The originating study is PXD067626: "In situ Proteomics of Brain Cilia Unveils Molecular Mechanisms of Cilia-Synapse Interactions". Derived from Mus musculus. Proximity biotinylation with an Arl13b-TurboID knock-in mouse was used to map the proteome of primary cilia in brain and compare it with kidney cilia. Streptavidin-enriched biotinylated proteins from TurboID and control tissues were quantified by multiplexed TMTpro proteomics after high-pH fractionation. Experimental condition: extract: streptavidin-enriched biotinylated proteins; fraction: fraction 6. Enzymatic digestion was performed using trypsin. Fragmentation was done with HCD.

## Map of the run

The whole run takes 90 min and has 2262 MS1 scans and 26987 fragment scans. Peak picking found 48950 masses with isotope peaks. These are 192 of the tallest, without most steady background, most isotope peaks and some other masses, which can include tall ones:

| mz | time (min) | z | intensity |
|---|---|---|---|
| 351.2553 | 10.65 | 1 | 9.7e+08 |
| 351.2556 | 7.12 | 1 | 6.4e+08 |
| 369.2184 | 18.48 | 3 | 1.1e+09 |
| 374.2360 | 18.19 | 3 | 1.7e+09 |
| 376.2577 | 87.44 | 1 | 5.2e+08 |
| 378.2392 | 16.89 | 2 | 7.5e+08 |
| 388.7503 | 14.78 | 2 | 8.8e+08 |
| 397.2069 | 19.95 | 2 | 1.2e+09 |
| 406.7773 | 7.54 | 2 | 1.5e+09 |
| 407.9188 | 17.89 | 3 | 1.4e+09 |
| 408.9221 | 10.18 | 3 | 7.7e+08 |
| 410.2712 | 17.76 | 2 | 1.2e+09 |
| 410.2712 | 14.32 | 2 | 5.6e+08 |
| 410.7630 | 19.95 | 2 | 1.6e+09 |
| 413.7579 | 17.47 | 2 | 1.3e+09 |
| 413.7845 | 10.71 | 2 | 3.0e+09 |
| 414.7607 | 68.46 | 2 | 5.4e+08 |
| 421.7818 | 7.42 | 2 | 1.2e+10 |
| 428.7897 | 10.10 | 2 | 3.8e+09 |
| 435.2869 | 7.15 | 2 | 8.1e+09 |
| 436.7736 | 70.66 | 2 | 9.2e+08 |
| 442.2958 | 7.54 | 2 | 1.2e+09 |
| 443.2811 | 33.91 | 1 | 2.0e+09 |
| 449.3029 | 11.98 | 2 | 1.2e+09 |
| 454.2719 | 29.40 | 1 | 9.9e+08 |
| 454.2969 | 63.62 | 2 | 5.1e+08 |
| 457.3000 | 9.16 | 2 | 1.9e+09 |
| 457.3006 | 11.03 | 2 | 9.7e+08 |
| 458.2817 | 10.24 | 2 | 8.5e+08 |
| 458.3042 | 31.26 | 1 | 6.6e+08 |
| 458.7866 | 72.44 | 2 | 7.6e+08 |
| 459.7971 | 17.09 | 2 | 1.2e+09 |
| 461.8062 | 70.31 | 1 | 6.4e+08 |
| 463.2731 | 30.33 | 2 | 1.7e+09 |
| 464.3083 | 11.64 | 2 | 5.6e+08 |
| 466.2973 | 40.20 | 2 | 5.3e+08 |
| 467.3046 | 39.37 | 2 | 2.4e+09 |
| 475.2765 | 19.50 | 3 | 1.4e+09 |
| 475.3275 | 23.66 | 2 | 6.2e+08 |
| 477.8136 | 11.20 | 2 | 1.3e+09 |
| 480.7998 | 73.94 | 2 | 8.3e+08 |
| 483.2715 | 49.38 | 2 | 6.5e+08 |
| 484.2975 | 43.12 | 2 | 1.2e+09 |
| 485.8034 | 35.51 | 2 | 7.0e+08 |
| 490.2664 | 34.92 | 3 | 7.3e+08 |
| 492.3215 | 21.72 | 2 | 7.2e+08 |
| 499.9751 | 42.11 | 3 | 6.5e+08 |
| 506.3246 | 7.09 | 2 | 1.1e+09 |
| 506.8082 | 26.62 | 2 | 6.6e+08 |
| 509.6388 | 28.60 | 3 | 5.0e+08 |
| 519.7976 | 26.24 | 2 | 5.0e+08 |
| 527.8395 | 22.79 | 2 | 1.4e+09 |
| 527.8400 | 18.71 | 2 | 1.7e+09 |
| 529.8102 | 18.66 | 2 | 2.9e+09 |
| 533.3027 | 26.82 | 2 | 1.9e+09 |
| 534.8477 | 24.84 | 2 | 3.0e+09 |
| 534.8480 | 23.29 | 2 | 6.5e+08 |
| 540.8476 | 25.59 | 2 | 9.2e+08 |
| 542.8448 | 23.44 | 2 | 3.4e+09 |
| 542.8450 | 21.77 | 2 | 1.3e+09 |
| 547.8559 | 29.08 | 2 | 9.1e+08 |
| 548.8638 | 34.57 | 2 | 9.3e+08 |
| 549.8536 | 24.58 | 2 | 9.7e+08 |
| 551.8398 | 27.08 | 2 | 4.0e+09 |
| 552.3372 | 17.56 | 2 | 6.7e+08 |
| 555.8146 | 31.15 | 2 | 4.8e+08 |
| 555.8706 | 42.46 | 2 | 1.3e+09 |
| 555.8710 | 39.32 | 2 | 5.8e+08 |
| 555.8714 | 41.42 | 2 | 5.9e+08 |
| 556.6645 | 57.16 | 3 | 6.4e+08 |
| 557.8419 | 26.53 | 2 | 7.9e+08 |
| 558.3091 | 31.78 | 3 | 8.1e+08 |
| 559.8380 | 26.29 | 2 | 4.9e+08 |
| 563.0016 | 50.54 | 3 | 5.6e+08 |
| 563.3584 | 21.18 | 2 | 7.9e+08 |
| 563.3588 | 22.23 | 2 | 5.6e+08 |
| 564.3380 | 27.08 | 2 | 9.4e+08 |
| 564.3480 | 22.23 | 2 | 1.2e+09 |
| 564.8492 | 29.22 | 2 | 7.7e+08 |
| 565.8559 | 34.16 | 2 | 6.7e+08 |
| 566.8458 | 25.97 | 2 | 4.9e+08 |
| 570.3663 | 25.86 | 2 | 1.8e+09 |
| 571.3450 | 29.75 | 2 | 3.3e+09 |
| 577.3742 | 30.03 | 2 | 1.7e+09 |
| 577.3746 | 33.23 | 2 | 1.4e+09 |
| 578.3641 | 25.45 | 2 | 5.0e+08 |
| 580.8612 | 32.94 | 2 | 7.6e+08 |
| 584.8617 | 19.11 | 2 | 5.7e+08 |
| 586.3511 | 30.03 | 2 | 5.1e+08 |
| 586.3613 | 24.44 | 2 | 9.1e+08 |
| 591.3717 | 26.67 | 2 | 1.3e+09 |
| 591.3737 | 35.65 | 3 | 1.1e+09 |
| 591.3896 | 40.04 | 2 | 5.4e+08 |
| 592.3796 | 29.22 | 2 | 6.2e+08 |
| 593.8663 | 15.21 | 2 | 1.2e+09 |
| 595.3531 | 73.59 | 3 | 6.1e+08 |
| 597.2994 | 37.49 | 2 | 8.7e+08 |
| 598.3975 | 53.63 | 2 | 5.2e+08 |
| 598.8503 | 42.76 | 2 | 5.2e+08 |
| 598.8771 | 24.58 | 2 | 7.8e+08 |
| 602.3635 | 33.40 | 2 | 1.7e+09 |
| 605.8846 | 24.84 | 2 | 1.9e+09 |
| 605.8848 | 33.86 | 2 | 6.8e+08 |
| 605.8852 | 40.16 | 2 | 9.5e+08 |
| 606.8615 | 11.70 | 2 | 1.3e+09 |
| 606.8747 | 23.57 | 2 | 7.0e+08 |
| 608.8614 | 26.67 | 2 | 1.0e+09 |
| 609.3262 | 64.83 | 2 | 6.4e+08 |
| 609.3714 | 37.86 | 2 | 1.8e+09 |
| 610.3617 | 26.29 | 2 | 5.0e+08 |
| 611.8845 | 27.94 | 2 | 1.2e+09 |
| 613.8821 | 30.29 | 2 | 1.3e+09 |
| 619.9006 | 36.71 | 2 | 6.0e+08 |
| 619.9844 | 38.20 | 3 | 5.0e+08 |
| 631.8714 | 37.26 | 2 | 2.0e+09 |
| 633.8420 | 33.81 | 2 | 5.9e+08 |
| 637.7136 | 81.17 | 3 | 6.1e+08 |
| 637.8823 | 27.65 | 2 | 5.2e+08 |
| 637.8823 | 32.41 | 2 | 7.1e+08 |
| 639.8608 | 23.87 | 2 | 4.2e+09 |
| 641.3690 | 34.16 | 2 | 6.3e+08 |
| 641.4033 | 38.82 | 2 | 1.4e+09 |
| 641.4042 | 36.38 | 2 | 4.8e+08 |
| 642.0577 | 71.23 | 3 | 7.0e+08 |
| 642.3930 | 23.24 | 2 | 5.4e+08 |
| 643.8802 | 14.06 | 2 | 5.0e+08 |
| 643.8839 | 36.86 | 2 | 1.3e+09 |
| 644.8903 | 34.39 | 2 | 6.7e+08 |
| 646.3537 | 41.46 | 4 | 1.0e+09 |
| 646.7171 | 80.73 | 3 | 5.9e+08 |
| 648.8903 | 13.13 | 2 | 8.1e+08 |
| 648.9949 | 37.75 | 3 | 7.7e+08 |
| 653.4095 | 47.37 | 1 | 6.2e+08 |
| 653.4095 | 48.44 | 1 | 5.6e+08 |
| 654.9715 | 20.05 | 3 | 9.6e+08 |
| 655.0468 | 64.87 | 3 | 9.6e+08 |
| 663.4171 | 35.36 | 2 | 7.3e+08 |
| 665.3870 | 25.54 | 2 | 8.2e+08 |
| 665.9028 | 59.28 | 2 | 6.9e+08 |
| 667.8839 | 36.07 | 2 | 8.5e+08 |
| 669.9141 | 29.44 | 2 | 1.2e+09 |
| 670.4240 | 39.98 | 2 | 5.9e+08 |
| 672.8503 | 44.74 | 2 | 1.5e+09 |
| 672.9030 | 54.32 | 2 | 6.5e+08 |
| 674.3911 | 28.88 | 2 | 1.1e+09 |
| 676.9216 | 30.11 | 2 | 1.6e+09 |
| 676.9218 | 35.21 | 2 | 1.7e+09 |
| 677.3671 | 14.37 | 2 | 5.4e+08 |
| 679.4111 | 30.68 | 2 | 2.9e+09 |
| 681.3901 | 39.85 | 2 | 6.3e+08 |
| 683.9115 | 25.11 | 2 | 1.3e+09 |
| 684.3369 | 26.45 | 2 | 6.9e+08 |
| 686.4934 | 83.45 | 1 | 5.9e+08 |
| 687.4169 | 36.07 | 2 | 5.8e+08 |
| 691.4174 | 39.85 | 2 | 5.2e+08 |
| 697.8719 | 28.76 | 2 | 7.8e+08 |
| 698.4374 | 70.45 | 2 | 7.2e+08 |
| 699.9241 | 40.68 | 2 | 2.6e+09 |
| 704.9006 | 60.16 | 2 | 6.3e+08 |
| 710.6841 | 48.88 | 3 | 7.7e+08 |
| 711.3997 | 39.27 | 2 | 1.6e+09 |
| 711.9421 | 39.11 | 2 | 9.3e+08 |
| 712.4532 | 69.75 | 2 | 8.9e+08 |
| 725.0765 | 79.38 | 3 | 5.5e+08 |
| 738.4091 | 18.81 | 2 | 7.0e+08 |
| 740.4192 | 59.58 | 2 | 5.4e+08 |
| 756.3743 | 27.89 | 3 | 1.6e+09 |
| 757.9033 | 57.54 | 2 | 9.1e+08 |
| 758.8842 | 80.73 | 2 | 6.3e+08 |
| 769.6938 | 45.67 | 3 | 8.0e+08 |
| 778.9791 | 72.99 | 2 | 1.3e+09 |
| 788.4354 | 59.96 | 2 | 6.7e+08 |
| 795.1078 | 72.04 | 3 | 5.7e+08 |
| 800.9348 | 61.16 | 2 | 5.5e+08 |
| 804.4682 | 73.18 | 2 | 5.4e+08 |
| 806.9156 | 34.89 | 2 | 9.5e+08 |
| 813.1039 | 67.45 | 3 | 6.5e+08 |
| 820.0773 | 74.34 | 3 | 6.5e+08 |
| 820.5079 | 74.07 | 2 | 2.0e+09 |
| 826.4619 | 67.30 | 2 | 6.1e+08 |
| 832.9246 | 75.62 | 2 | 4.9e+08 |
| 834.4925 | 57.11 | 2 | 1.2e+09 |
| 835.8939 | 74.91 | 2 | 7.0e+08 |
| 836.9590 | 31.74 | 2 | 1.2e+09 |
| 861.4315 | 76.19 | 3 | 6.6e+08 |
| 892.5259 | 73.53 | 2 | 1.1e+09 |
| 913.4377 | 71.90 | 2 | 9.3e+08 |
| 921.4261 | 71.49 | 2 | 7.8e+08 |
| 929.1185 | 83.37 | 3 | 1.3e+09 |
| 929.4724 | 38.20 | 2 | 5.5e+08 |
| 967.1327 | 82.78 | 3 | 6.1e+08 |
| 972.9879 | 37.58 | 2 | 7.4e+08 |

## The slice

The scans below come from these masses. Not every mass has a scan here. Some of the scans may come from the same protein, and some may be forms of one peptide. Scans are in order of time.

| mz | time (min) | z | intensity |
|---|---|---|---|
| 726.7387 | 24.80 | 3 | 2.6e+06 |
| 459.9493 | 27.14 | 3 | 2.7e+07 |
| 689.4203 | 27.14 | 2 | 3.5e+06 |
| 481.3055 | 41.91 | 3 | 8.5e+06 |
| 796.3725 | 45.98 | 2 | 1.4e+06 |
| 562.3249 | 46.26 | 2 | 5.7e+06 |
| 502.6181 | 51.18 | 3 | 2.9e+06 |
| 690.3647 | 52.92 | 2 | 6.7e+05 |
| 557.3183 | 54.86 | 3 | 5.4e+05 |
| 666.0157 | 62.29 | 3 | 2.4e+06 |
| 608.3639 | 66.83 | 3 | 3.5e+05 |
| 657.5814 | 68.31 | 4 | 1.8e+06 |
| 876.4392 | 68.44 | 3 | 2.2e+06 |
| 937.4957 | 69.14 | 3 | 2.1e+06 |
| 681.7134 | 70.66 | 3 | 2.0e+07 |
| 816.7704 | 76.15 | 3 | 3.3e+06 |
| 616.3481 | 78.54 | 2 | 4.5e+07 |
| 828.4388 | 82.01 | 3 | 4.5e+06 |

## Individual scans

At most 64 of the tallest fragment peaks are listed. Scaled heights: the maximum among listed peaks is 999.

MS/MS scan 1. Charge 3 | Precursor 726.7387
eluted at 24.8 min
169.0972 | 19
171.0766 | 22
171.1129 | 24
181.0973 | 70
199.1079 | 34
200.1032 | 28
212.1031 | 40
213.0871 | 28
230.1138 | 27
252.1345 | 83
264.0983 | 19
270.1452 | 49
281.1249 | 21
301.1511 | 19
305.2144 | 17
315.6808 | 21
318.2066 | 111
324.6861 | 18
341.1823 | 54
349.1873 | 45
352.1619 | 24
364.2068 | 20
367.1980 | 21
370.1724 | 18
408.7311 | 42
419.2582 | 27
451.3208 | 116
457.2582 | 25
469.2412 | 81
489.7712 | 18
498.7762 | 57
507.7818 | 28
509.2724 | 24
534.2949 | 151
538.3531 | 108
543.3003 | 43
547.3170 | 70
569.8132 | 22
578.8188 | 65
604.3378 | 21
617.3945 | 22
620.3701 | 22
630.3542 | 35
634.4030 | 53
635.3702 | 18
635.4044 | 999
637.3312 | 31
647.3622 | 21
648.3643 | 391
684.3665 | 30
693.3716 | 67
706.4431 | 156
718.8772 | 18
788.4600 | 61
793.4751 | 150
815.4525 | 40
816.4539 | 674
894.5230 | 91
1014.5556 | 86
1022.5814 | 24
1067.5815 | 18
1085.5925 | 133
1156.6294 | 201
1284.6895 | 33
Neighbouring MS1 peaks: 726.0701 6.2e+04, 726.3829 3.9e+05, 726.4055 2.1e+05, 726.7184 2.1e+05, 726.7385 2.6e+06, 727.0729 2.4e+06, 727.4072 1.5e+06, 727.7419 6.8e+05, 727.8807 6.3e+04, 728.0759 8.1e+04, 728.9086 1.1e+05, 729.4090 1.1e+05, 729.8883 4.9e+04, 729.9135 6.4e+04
Identified fragments: 169.0972 PA internal, 171.1129 TP-28 internal, 181.0973 TP-18 internal, 199.1079 TP internal, 200.1032 AQ internal, 212.1031 QT-18 internal, 230.1138 QT internal, 252.1345 TPA-18 internal, 270.1452 TPA internal, 301.1511 AQT internal, 305.2144 whole tag, 318.2066 y3(2+), 341.1823 APTA internal, 367.1980 TPAP internal, 419.2582 b1, 451.3208 y1, 469.2412 PTAAQ internal, 509.2724 PAPTAA internal, 538.3531 y2, 547.3170 b2, 617.3945 y3-18, 620.3701 a3, 630.3542 b3-18, 635.4044 y3, 648.3643 b3, 706.4431 y4, 788.4600 a5, 793.4751 y5, 816.4539 b5, 894.5230 y6, 1014.5556 b7, 1022.5814 y7, 1067.5815 b8-18, 1085.5925 b8, 1156.6294 b9, 1284.6895 b10
First choice: [TMTpro]-NQTPAPTAAQTSAPSK[TMTpro]
Chance of being right: 99%
Protein: Disco-interacting protein 2 homolog B (Dip2b, Q3UH60)

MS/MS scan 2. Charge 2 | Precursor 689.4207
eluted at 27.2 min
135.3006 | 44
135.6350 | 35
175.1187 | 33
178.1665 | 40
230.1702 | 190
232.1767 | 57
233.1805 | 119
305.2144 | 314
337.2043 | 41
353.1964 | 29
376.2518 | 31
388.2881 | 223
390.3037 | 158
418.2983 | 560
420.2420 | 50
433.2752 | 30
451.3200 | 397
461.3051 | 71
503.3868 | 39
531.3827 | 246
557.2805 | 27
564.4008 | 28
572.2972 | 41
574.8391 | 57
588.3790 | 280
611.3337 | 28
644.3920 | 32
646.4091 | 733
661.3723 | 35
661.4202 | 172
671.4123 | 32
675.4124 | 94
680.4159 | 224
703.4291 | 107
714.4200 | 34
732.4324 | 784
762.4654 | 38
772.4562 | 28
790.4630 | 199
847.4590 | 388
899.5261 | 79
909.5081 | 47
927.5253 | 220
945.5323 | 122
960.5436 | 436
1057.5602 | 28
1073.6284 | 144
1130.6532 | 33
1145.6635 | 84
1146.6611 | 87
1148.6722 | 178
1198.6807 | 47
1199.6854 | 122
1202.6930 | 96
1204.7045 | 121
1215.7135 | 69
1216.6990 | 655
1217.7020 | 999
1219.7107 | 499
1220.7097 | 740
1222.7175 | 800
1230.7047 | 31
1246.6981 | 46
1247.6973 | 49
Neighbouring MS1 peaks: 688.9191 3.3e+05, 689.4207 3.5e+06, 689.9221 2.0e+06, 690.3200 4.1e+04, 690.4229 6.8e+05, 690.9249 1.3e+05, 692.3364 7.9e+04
Identified fragments: 305.2144 whole tag, 390.3037 a1, 418.2983 b1, 451.3200 y1, 503.3868 a2, 531.3827 b2, 588.3790 y2, 646.4091 b3, 675.4124 y3, 680.4159 precursor-18(2+), 703.4291 b4, 714.4200 y4-18, 732.4324 y4, 762.4654 a5, 772.4562 b5-18, 790.4630 b5, 847.4590 y5, 899.5261 a6, 909.5081 b6-18, 927.5253 b6, 960.5436 y6
First choice: [TMTpro]-LIDGSHK[TMTpro]
Chance of being right: 99%
Protein: Glutathione S-transferase Mu 1 (Gstm1, P10649) (or a close relative)

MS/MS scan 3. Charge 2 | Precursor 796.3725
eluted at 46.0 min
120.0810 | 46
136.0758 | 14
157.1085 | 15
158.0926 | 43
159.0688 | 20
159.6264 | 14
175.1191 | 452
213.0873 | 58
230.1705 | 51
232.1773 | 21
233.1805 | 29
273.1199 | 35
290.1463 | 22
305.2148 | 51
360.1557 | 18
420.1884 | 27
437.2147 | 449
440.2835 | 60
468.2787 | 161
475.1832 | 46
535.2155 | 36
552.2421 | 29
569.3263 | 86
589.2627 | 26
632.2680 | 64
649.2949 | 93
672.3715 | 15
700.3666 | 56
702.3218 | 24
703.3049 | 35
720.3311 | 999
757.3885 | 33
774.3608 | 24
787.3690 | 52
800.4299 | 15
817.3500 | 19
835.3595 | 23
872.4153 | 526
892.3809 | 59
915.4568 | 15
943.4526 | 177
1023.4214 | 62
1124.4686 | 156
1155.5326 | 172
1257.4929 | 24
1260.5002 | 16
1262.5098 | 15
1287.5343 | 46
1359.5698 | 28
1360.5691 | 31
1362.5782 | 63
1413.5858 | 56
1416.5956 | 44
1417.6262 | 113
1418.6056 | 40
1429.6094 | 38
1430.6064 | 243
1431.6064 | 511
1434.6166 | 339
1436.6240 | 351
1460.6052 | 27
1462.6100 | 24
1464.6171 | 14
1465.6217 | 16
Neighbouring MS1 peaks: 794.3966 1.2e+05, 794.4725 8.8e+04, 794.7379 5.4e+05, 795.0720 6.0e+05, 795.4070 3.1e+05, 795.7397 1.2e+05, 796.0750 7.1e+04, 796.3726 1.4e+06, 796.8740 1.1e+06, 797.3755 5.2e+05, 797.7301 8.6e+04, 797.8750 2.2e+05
Identified fragments: 120.0810 Imm-F, 136.0758 Imm-Y, 157.1085 y1-18, 158.0926 y1-17, 175.1191 y1, 213.0873 PD internal, 273.1199 y2-17, 290.1463 y2, 305.2148 whole tag, 360.1557 PDF internal, 420.1884 y3-17, 437.2147 y3, 440.2835 a1, 468.2787 b1, 475.1832 PDFD internal, 535.2155 y4-17, 552.2421 y4, 569.3263 b2, 632.2680 y5-17, 649.2949 y5, 672.3715 a3, 700.3666 b3, 702.3218 y6-18, 703.3049 y6-17, 720.3311 y6, 757.3885 b4, 787.3690 precursor-18(2+), 817.3500 y7-18, 835.3595 y7, 872.4153 b5, 892.3809 y8, 915.4568 a6, 943.4526 b6, 1023.4214 y9, 1124.4686 y10, 1155.5326 b8, 1417.6262 b10
First choice: [TMTpro]-YTMGDAPDFDR
Chance of being right: 99%
Protein: Glutathione S-transferase Mu 1 (Gstm1, P10649)

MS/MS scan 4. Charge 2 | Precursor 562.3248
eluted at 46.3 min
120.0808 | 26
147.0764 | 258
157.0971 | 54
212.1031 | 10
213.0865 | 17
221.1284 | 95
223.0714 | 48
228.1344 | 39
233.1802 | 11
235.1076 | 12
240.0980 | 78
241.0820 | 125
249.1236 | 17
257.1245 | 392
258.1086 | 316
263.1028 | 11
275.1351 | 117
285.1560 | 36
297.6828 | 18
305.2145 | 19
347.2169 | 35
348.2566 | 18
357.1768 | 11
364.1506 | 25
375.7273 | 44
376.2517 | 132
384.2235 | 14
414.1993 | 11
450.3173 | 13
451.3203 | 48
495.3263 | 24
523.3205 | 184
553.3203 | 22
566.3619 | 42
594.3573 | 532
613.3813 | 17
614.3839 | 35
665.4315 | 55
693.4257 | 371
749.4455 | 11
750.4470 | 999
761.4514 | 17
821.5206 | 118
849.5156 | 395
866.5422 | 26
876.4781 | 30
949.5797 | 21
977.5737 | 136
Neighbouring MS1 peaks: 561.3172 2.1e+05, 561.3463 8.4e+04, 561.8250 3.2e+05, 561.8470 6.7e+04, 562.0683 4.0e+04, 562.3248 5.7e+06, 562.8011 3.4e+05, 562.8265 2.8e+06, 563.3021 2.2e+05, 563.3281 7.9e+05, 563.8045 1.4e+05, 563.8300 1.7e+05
Identified fragments: 120.0808 Imm-F, 147.0764 y1, 157.0971 VG internal, 228.1344 VQ internal, 257.1245 y2-18, 258.1086 y2-17, 275.1351 y2, 285.1560 GVQ internal, 305.2145 whole tag, 348.2566 a1, 357.1768 y3-17, 376.2517 b1, 384.2235 VGVQ internal, 414.1993 y4-17, 495.3263 a2, 523.3205 b2, 553.3203 precursor-18(2+), 566.3619 a3, 594.3573 b3, 665.4315 a4, 693.4257 b4, 750.4470 b5, 821.5206 a6, 849.5156 b6, 949.5797 a7, 977.5737 b7
First choice: [TMTpro]-AFAVGVQQ
Chance of being right: 99%
Protein: Importin-7 (Ipo7, Q9EPL8)

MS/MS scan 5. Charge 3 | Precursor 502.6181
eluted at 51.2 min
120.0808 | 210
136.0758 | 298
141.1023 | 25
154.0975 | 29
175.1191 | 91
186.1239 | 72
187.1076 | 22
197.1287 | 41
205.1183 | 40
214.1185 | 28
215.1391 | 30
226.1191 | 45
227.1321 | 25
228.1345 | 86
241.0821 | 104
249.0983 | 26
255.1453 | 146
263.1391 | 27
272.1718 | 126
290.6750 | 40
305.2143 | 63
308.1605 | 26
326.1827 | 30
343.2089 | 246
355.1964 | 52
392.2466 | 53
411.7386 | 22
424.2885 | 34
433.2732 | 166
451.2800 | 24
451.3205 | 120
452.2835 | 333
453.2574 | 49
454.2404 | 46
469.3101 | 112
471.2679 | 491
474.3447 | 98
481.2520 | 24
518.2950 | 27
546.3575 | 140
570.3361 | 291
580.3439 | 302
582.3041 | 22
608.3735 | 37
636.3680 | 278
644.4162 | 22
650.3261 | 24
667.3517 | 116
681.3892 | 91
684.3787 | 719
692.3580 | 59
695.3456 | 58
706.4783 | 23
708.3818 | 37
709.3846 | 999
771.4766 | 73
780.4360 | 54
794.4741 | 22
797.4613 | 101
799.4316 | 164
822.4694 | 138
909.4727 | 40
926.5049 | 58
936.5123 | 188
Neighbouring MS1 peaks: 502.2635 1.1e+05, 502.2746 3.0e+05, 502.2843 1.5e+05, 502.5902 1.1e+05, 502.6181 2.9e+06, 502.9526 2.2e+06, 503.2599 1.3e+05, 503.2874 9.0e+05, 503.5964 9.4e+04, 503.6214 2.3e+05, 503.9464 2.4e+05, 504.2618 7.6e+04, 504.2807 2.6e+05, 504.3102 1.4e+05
Identified fragments: 120.0808 Imm-F, 175.1191 y1, 186.1239 NV-28 internal, 214.1185 NV internal, 228.1345 LN internal, 255.1453 y2-17, 272.1718 y2, 305.2143 whole tag, 326.1827 y3-17, 343.2089 y3, 424.2885 a1, 452.2835 b1, 453.2574 y4-18, 454.2404 y4-17, 471.2679 y4, 570.3361 y5, 580.3439 b2, 667.3517 y6-17, 681.3892 a3, 684.3787 y6, 692.3580 b3-17, 709.3846 b3, 780.4360 y7-17, 794.4741 a4, 797.4613 y7, 822.4694 b4, 909.4727 y8-17, 926.5049 y8, 936.5123 b5
First choice: [TMTpro]-FQELNVQAPR
Chance of being right: 99%
Protein: Leucine-rich glioma-inactivated protein 1 (Lgi1, Q9JIA1)

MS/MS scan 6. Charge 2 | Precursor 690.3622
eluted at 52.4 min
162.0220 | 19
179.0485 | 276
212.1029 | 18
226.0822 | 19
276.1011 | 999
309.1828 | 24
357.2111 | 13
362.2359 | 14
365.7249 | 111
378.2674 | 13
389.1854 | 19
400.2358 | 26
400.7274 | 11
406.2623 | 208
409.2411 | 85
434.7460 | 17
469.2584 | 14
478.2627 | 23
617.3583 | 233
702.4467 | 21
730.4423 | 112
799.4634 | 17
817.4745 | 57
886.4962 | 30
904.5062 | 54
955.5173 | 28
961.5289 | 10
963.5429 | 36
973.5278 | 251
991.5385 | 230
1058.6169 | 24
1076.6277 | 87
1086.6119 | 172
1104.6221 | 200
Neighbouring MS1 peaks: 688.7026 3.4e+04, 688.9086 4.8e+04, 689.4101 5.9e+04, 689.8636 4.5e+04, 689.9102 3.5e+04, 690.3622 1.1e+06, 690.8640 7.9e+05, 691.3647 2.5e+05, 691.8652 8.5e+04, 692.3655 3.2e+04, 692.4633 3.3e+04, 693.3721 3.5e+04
Identified fragments: 179.0485 y1, 212.1029 PN internal, 276.1011 y2, 378.2674 a1, 389.1854 y3, 406.2623 b1, 617.3583 b3, 702.4467 a4, 730.4423 b4, 799.4634 b5-18, 817.4745 b5, 886.4962 b6-18, 904.5062 b6, 963.5429 a7, 973.5278 b7-18, 991.5385 b7, 1076.6277 a8, 1086.6119 b8-18, 1104.6221 b8
First choice: [TMTpro]-TPNLSSSLPC[Carbamidomethyl]
Chance of being right: 99%
Protein: Drebrin (Dbn1, Q9QXS6)

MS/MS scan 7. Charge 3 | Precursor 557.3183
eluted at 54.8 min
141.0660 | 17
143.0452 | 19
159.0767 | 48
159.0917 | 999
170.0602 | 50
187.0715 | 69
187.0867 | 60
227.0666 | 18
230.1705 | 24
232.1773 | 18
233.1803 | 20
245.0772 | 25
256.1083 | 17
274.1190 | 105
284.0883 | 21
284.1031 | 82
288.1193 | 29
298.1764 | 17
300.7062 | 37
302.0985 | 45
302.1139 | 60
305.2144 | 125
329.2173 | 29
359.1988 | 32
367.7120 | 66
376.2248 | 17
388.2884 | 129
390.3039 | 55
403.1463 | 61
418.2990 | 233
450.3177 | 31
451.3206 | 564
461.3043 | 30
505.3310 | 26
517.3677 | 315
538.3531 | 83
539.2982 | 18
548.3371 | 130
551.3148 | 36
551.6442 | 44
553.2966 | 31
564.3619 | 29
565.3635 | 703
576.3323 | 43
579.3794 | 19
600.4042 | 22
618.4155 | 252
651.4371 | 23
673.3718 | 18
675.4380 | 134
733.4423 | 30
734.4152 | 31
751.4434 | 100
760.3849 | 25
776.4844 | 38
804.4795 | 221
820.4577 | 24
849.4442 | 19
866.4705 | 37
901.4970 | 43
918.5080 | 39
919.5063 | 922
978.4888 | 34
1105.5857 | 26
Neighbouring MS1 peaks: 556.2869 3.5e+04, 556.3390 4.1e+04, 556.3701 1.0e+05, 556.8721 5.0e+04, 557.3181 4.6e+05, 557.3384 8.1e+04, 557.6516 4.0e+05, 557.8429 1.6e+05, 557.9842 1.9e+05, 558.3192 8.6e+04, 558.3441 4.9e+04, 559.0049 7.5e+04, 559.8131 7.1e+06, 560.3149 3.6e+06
Identified fragments: 141.0660 TG-18 internal, 159.0767 TG internal, 159.0917 Imm-W, 187.0715 GE internal, 227.0666 ED-18 internal, 245.0772 ED internal, 274.1190 DW-28 internal, 284.0883 GED-18 internal, 288.1193 TGE internal, 302.0985 GED internal, 302.1139 DW internal, 305.2144 whole tag, 367.7120 y3-17(2+), 376.2248 y3(2+), 390.3039 a1, 403.1463 TGED internal, 418.2990 b1, 451.3206 y1, 517.3677 b2, 548.3371 y2-17, 551.3148 precursor-18(3+), 551.6442 precursor-17(3+), 565.3635 y2, 600.4042 b3-18, 618.4155 b3, 675.4380 b4, 734.4152 y3-17, 751.4434 y3, 776.4844 a5, 804.4795 b5, 849.4442 y4-17, 866.4705 y4, 901.4970 b6-18, 919.5063 b6, 978.4888 y5-17, 1105.5857 b7
First choice: [TMTpro]-IVTGEDWNK[TMTpro]
Chance of being right: 99%
Protein: Sodium leak channel NALCN (Nalcn, Q8BXR5)

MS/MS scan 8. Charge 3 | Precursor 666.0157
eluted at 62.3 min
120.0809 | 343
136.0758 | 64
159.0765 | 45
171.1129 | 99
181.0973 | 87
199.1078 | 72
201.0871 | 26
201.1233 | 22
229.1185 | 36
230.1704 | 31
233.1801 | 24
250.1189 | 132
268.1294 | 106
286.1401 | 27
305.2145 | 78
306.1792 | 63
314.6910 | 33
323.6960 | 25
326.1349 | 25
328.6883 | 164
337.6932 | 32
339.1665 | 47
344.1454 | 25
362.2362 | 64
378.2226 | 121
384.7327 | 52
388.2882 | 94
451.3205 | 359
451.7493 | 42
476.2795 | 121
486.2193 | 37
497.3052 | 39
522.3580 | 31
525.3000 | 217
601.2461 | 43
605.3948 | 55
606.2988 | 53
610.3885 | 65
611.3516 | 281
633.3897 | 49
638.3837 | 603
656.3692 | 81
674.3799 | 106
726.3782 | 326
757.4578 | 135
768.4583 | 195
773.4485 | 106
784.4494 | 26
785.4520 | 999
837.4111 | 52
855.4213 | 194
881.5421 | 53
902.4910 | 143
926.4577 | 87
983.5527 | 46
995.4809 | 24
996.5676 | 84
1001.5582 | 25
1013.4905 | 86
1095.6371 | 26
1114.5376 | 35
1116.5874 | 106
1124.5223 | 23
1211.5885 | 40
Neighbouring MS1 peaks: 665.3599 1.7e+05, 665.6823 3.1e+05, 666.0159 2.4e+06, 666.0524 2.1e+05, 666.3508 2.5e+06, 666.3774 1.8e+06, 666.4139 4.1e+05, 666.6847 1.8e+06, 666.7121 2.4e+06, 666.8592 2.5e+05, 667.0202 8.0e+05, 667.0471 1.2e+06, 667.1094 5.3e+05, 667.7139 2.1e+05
Identified fragments: 120.0809 Imm-F, 136.0758 Imm-Y, 159.0765 SA internal, 171.1129 PT-28 internal, 181.0973 PT-18 internal, 199.1078 PT internal, 201.0871 AE internal, 268.1294 PTS-18 internal, 286.1401 PTS internal, 305.2145 whole tag, 306.1792 y2(2+), 362.2362 b1, 451.3205 y1, 486.2193 PTSAE internal, 497.3052 a2, 525.3000 b2, 601.2461 PTSAED internal, 606.2988 y8(2+), 610.3885 a3, 611.3516 y2, 638.3837 b3, 726.3782 y3, 757.4578 a4, 785.4520 b4, 837.4111 y4-18, 855.4213 y4, 926.4577 y5, 983.5527 b6, 995.4809 y6-18, 1013.4905 y6, 1114.5376 y7, 1211.5885 y8
First choice: [TMTpro]-GYLFPTSAEDC[Carbamidomethyl]K[TMTpro]
Chance of being right: 99%
Protein: 7-dehydrocholesterol reductase (Dhcr7, O88455)

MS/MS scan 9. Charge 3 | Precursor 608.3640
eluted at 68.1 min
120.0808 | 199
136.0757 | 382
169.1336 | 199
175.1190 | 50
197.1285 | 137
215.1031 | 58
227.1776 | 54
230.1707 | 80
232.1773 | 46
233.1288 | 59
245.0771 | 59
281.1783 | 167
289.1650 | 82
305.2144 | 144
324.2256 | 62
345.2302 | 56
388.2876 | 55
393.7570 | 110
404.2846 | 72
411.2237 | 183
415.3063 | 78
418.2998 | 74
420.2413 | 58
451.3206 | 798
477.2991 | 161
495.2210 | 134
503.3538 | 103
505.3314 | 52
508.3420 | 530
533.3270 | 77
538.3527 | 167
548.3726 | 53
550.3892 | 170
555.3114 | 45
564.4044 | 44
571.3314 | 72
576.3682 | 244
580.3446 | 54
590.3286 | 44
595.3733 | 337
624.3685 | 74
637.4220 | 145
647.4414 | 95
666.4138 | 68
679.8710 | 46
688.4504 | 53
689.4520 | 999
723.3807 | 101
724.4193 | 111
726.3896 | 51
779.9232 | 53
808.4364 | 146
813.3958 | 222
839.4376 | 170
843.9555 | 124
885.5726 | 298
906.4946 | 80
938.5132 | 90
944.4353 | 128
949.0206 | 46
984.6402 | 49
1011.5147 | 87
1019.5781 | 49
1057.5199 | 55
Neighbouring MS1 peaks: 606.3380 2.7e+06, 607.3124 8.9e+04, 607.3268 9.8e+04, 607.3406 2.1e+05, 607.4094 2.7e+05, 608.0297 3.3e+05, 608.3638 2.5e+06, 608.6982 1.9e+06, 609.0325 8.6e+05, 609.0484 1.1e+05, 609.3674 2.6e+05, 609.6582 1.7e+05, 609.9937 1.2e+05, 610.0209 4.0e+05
Identified fragments: 169.1336 PV-28 internal, 197.1285 PV internal, 215.1031 VD internal, 245.0771 DE internal, 305.2144 whole tag, 411.2237 y5-18(2+), 418.2998 b1, 451.3206 y1, 505.3314 b2, 508.3420 y2, 548.3726 a3, 576.3682 b3, 595.3733 y3, 624.3685 y9(2+), 689.4520 b4, 724.4193 y4, 839.4376 y5, 885.5726 b6, 938.5132 y6, 984.6402 b7, 1019.5781 y7-18
First choice: [TMTpro]-ISALPVVDESGK[TMTpro]
Chance of being right: 99%
Protein: 5'-AMP-activated protein kinase subunit gamma-2 (Prkag2, Q91WG5)

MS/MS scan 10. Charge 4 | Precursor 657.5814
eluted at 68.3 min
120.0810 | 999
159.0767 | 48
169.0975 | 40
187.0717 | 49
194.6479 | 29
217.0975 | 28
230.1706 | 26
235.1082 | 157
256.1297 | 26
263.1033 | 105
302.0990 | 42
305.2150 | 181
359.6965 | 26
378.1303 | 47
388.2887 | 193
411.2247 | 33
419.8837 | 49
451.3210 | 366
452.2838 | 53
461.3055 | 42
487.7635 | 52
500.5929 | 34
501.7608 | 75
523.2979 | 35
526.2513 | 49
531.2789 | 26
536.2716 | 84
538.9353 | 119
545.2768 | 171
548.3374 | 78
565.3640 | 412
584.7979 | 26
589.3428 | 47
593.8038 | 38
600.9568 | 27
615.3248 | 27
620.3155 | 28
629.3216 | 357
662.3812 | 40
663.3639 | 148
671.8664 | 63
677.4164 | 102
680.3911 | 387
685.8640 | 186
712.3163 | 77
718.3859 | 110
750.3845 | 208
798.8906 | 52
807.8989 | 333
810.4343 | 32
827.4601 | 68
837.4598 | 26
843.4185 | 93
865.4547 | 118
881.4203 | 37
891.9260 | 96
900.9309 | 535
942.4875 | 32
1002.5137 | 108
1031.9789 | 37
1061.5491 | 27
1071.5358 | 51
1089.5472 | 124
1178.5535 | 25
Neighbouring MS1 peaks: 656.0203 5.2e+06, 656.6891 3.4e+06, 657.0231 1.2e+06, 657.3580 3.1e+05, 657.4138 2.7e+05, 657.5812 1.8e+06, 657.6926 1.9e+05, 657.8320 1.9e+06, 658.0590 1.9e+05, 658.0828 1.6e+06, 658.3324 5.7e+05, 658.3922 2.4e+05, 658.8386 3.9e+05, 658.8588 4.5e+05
Identified fragments: 120.0810 Imm-F, 159.0767 DA-28 internal, 169.0975 PA internal, 187.0717 DA internal, 235.1082 DF-28 internal, 256.1297 SPA internal, 263.1033 DF internal, 302.0990 DAD internal, 305.2150 whole tag, 359.6965 b3(2+), 378.1303 DFD internal, 411.2247 PALE internal, 419.8837 b8(3+), 451.3210 y1, 452.2838 b1, 500.5929 b10(3+), 501.7608 b5(2+), 526.2513 PALED internal, 536.2716 b6-18(2+), 538.9353 b11(3+), 545.2768 b6(2+), 548.3374 y2-17, 565.3640 y2, 584.7979 b7-18(2+), 589.3428 b2, 593.8038 b7(2+), 600.9568 b13(3+), 620.3155 b8-18(2+), 629.3216 b8(2+), 662.3812 y3-18, 663.3639 y3-17, 680.3911 y3, 685.8640 b9(2+), 718.3859 b3, 750.3845 b10(2+), 798.8906 b11-18(2+), 807.8989 b11(2+), 810.4343 y4-17, 827.4601 y4, 837.4598 a4, 843.4185 b12(2+), 865.4547 b4, 891.9260 b13-18(2+), 900.9309 b13(2+), 942.4875 y5, 1002.5137 b5, 1031.9789 b15(2+), 1061.5491 a6, 1071.5358 b6-18, 1089.5472 b6
First choice: [TMTpro]-FHEFHSPALEDADFDNK[TMTpro]
Chance of being right: 99%
Protein: EH domain-containing protein 3 (Ehd3, Q9QXY6) (or a close relative)

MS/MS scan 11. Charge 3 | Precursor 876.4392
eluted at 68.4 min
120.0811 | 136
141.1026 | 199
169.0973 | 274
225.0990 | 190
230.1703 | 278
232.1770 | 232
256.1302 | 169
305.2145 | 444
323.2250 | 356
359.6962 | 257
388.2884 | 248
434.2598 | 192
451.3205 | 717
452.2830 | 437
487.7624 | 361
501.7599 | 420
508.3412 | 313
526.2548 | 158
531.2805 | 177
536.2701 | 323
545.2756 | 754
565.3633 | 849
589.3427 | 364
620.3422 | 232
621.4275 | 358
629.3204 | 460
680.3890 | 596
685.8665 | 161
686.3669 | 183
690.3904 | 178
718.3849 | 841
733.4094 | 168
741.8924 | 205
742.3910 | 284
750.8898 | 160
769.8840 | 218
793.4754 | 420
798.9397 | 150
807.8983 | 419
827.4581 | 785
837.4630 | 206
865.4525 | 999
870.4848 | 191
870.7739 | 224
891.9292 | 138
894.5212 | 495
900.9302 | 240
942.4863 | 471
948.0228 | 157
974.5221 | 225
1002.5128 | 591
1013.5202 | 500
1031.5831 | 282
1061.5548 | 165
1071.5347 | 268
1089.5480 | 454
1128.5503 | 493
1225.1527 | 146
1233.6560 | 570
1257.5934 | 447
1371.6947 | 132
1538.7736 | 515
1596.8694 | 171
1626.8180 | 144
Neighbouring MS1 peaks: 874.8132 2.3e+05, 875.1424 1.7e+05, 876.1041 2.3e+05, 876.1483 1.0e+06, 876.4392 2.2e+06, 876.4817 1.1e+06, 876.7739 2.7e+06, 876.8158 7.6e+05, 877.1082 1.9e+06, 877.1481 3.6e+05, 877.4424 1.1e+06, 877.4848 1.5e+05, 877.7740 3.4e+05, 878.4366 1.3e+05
The same neutral mass as scan 10, in a different charge state and at about the same time. Recurring here: scan 10's b9(2+), b11(2+), b13(2+), y1, y2, y3, y4 and y5.
Identified fragments: 120.0811 Imm-F, 141.1026 PA-28 internal, 169.0973 PA internal, 225.0990 HS internal, 256.1302 SPA internal, 305.2145 whole tag, 359.6962 b3(2+), 451.3205 y1, 452.2830 b1, 501.7599 b5(2+), 526.2548 PALED internal, 536.2701 b6-18(2+), 545.2756 b6(2+), 565.3633 y2, 589.3427 b2, 629.3204 b8(2+), 680.3890 y3, 685.8665 b9(2+), 686.3669 b9(2+) 13C, 690.3904 a3, 718.3849 b3, 769.8840 y11(2+), 807.8983 b11(2+), 827.4581 y4, 837.4630 a4, 865.4525 b4, 891.9292 b13-18(2+), 900.9302 b13(2+), 942.4863 y5, 974.5221 a5, 1002.5128 b5, 1013.5202 y6, 1061.5548 a6, 1071.5347 b6-18, 1089.5480 b6, 1128.5503 y7, 1257.5934 y8, 1538.7736 y11
First choice: [TMTpro]-FHEFHSPALEDADFDNK[TMTpro]
Chance of being right: 99%
Protein: EH domain-containing protein 3 (Ehd3, Q9QXY6) (or a close relative)

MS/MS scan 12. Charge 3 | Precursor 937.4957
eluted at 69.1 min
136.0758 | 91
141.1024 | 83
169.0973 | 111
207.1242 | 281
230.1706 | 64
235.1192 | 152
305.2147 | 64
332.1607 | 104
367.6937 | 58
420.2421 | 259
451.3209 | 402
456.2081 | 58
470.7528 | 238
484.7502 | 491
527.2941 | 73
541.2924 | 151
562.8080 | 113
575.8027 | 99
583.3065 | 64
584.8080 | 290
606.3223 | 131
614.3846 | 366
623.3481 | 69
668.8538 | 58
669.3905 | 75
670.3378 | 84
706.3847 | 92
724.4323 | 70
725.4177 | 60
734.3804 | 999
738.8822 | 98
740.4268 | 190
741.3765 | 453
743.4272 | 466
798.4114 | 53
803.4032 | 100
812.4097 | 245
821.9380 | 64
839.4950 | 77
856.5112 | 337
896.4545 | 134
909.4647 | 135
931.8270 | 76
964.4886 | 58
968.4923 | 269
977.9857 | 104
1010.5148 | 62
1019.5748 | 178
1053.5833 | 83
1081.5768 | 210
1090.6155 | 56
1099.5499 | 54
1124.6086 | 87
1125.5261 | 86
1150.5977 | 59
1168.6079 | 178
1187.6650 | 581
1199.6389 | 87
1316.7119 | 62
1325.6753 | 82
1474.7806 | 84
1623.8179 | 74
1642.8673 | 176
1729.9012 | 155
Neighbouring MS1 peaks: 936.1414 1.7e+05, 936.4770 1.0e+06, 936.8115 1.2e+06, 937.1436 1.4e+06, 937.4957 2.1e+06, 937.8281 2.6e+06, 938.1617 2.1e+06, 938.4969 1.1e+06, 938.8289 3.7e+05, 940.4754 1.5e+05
Identified fragments: 136.0758 Imm-Y, 141.1024 PA-28 internal, 169.0973 PA internal, 207.1242 PH-28 internal, 235.1192 PH internal, 305.2147 whole tag, 332.1607 PAY internal, 420.2421 b1, 451.3209 y1, 456.2081 PAGTE internal, 484.7502 b5(2+), 541.2924 b6(2+), 575.8027 b7-18(2+), 584.8080 b7(2+), 606.3223 b2, 614.3846 y2, 668.8538 b9(2+), 706.3847 a3, 725.4177 y3-18, 734.3804 b3, 738.8822 b11-18(2+), 743.4272 y3, 803.4032 b12-18(2+), 812.4097 b12(2+), 821.9380 y12(2+), 856.5112 y4, 896.4545 b14(2+), 931.8270 precursor-17(3+), 968.4923 b5, 977.9857 b15(2+), 1019.5748 y5, 1053.5833 a6, 1081.5768 b6, 1090.6155 y6, 1150.5977 b7-18, 1168.6079 b7, 1187.6650 y7, 1316.7119 y8, 1474.7806 y10, 1623.8179 b12, 1642.8673 y12, 1729.9012 y13
First choice: [TMTpro]-DWQPHISPAGTEPAYIEYK[TMTpro]
Chance of being right: 99%
Protein: Disco-interacting protein 2 homolog B (Dip2b, Q3UH60)

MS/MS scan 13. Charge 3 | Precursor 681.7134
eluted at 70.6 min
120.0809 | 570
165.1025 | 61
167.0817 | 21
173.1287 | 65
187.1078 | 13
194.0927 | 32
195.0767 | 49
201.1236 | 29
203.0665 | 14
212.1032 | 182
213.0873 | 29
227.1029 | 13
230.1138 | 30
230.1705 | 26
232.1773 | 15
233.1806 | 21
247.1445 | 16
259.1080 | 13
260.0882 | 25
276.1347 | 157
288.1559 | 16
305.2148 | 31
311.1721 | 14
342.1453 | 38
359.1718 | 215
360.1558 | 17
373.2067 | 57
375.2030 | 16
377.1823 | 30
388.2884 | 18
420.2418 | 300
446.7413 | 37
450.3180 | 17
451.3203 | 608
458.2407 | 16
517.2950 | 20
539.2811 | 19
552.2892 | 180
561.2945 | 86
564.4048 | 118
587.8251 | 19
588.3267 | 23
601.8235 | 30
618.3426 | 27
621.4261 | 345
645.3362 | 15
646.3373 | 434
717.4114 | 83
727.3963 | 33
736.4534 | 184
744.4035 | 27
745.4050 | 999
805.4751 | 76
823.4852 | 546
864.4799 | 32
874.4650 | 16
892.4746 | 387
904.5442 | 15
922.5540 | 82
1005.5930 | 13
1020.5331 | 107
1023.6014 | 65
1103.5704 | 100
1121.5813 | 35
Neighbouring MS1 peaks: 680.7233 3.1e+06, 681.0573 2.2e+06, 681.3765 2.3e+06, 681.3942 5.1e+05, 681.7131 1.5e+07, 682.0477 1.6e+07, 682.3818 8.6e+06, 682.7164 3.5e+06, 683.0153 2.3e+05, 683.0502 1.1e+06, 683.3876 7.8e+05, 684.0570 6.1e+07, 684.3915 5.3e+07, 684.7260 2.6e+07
Identified fragments: 120.0809 Imm-F, 173.1287 TV-28 internal, 187.1078 VS internal, 201.1236 TV internal, 203.0665 SD internal, 212.1032 QT-18 internal, 227.1029 PE internal, 230.1138 QT internal, 247.1445 VF internal, 260.0882 SDG internal, 276.1347 FQ internal, 288.1559 TVS internal, 305.2148 whole tag, 359.1718 FQT-18 internal, 375.2030 VFQ internal, 377.1823 FQT internal, 420.2418 b1, 451.3203 y1, 517.2950 b2, 564.4048 y2, 618.3426 a3, 621.4261 y3, 646.3373 b3, 717.4114 a4, 727.3963 b4-18, 736.4534 y4, 745.4050 b4, 805.4751 y5-18, 823.4852 y5, 864.4799 a5, 874.4650 b5-18, 892.4746 b5, 904.5442 y6-18, 922.5540 y6, 1005.5930 y7-18, 1020.5331 b6, 1023.6014 y7, 1103.5704 b7-18, 1121.5813 b7
First choice: [TMTpro]-DPEVFQTVSDGLK[TMTpro]
Chance of being right: 99%
Protein: EH domain-containing protein 3 (Ehd3, Q9QXY6)

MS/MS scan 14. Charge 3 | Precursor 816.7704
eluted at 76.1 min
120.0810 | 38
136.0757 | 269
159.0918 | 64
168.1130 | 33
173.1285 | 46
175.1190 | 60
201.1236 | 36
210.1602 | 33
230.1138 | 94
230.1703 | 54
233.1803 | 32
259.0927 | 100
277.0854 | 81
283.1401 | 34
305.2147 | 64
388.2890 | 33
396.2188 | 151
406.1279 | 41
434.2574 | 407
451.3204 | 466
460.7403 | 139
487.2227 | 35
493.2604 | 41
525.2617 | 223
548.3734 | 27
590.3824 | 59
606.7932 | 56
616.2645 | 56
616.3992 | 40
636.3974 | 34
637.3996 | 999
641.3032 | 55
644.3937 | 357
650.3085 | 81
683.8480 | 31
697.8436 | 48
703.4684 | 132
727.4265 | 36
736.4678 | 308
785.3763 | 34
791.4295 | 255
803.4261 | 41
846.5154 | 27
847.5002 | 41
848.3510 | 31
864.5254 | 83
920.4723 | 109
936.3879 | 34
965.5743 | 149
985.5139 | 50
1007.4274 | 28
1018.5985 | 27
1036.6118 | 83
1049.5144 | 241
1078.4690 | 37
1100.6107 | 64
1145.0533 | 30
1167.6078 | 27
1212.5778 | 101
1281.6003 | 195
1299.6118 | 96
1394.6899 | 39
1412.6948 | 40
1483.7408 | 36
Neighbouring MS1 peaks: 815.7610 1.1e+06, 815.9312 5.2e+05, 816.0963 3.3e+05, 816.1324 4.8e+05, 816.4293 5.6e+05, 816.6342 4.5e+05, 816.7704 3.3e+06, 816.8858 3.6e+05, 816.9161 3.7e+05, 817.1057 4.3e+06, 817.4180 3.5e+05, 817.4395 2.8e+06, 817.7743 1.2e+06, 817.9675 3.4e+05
Identified fragments: 136.0757 Imm-Y, 159.0918 Imm-W, 173.1285 SI-28 internal, 201.1236 SI internal, 230.1138 TQ internal, 259.0927 EE internal, 277.0854 M[Oxidation]E internal, 305.2147 whole tag, 406.1279 M[Oxidation]EE internal, 434.2574 b1, 451.3204 y1, 487.2227 PLM[Oxidation]E internal, 616.2645 PLM[Oxidation]EE internal, 616.3992 a3, 637.3996 y2, 644.3937 b3, 727.4265 b4-64, 736.4678 y3, 791.4295 b4, 846.5154 y4-18, 847.5002 y4-17, 864.5254 y4, 920.4723 b5, 965.5743 y5, 985.5139 b6-64, 1018.5985 y6-18, 1036.6118 y6, 1049.5144 b6, 1212.5778 b7, 1281.6003 b8-18, 1299.6118 b8, 1394.6899 b9-18, 1412.6948 b9, 1483.7408 b10
First choice: [TMTpro]-EPLM[Oxidation]EEYSIATQVWK[TMTpro]
Chance of being right: 99%
Protein: AMP deaminase 2 (Ampd2, Q9DBT5)

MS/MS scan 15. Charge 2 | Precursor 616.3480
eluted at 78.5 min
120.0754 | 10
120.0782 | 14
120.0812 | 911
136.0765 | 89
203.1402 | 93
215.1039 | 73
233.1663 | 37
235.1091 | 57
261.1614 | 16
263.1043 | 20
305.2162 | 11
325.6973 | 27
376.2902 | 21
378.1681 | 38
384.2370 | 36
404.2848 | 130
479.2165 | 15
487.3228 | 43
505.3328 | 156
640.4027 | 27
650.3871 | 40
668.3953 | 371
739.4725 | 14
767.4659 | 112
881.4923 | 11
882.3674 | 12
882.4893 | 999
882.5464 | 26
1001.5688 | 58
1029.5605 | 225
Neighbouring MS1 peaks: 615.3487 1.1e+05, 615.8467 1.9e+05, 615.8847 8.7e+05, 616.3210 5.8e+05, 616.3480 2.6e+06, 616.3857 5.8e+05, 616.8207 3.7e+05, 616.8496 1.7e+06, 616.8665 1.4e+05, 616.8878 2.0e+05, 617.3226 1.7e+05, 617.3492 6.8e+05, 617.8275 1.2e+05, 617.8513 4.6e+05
Identified fragments: 120.0812 Imm-F, 136.0765 Imm-Y, 203.1402 y2, 215.1039 VD internal, 233.1663 FL-28 internal, 235.1091 DF-28 internal, 261.1614 FL internal, 263.1043 DF internal, 305.2162 whole tag, 376.2902 a1, 378.1681 YVD internal, 404.2848 b1, 479.2165 TYVD internal, 487.3228 b2-18, 505.3328 b2, 640.4027 a3, 650.3871 b3-18, 668.3953 b3, 739.4725 a4, 767.4659 b4, 882.4893 b5, 1001.5688 a6, 1029.5605 b6
First choice: [TMTpro]-VTYVDFLA
Chance of being right: 99%
Protein: Glutathione S-transferase Mu 1 (Gstm1, P10649) (or a close relative)

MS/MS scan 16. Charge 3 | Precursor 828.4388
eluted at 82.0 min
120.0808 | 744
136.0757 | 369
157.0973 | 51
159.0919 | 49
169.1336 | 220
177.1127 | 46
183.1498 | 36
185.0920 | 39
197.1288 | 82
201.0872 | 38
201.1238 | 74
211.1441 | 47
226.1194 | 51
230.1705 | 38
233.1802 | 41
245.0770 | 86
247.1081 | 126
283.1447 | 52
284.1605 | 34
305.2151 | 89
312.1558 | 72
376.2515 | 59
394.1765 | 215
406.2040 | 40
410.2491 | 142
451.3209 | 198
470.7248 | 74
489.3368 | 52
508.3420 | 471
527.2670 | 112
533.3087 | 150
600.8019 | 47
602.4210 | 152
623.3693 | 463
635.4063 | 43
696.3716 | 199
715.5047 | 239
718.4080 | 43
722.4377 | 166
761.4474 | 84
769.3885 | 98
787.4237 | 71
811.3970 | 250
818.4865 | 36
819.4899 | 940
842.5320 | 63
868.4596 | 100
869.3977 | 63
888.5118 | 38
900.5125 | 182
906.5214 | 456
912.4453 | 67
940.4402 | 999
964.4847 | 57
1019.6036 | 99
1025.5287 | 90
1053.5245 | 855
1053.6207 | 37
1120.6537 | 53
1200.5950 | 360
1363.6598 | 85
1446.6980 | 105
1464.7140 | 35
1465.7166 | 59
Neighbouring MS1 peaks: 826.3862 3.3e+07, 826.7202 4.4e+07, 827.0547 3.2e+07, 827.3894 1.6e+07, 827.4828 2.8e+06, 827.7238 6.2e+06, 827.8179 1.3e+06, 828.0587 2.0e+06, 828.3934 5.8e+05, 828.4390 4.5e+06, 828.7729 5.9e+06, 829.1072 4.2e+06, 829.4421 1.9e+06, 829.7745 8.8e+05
Identified fragments: 120.0808 Imm-F, 136.0757 Imm-Y, 157.0973 SP-28 internal, 169.1336 PV-28 internal, 185.0920 SP internal, 197.1288 PV internal, 201.1238 LS internal, 245.0770 DE internal, 284.1605 SPV internal, 305.2151 whole tag, 312.1558 PVD internal, 410.2491 y5(2+), 451.3209 y1, 508.3420 y2, 533.3087 b2, 623.3693 y3, 696.3716 b3, 722.4377 y4, 811.3970 b4, 819.4899 y5, 888.5118 y6-18, 906.5214 y6, 912.4453 a5, 940.4402 b5, 1019.6036 y7, 1025.5287 a6, 1053.5245 b6, 1120.6537 y8, 1200.5950 b7, 1363.6598 b8, 1446.6980 b9-18, 1464.7140 b9, 1465.7166 b9 13C
First choice: [TMTpro]-PMYDEIFYTLSPVDGK[TMTpro]
Chance of being right: 99%
Protein: EH domain-containing protein 3 (Ehd3, Q9QXY6)

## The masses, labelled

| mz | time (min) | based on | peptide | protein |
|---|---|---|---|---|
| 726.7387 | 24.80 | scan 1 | [TMTpro]-NQTPAPTAAQTSAPSK[TMTpro] | Dip2b |
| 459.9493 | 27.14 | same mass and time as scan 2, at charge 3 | [TMTpro]-LIDGSHK[TMTpro] | Gstm1 (or a close relative) |
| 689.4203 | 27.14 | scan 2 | [TMTpro]-LIDGSHK[TMTpro] | Gstm1 (or a close relative) |
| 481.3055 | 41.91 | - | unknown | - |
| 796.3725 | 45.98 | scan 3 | [TMTpro]-YTMGDAPDFDR | Gstm1 |
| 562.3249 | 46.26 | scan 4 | [TMTpro]-AFAVGVQQ | Ipo7 |
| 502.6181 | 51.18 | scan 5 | [TMTpro]-FQELNVQAPR | Lgi1 |
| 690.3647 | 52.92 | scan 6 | [TMTpro]-TPNLSSSLPC[Carbamidomethyl] | Dbn1 |
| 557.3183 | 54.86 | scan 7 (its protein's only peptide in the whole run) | [TMTpro]-IVTGEDWNK[TMTpro] | Nalcn (rests on one peptide) |
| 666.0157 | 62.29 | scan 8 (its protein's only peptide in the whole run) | [TMTpro]-GYLFPTSAEDC[Carbamidomethyl]K[TMTpro] | Dhcr7 (rests on one peptide) |
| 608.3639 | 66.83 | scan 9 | [TMTpro]-ISALPVVDESGK[TMTpro] | Prkag2 |
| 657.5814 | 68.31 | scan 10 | [TMTpro]-FHEFHSPALEDADFDNK[TMTpro] | Ehd3 (or a close relative) |
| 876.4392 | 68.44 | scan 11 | [TMTpro]-FHEFHSPALEDADFDNK[TMTpro] | Ehd3 (or a close relative) |
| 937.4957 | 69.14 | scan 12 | [TMTpro]-DWQPHISPAGTEPAYIEYK[TMTpro] | Dip2b |
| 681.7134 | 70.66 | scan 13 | [TMTpro]-DPEVFQTVSDGLK[TMTpro] | Ehd3 |
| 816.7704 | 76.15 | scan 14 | [TMTpro]-EPLM[Oxidation]EEYSIATQVWK[TMTpro] | Ampd2 |
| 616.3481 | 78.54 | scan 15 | [TMTpro]-VTYVDFLA | Gstm1 (or a close relative) |
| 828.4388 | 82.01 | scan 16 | [TMTpro]-PMYDEIFYTLSPVDGK[TMTpro] | Ehd3 |

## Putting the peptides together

- Scans 1 and 12: 2 peptides of Disco-interacting protein 2 homolog B (Dip2b, Q3UH60). These scans cover residues 68-83 and 499-517 of its 1574 residues.
- Scans 2, 3 and 15: 3 peptides of Glutathione S-transferase Mu 1 (Gstm1, P10649). These scans cover residues 33-43, 63-69 and 153-160 of its 218 residues. 2 of the peptides could also come from a close relative.
- Scans 10, 11, 13 and 16: 3 peptides of EH domain-containing protein 3 (Ehd3, Q9QXY6). These scans cover residues 14-26, 42-58 and 446-461 of its 535 residues. 1 of the peptides could also come from a close relative.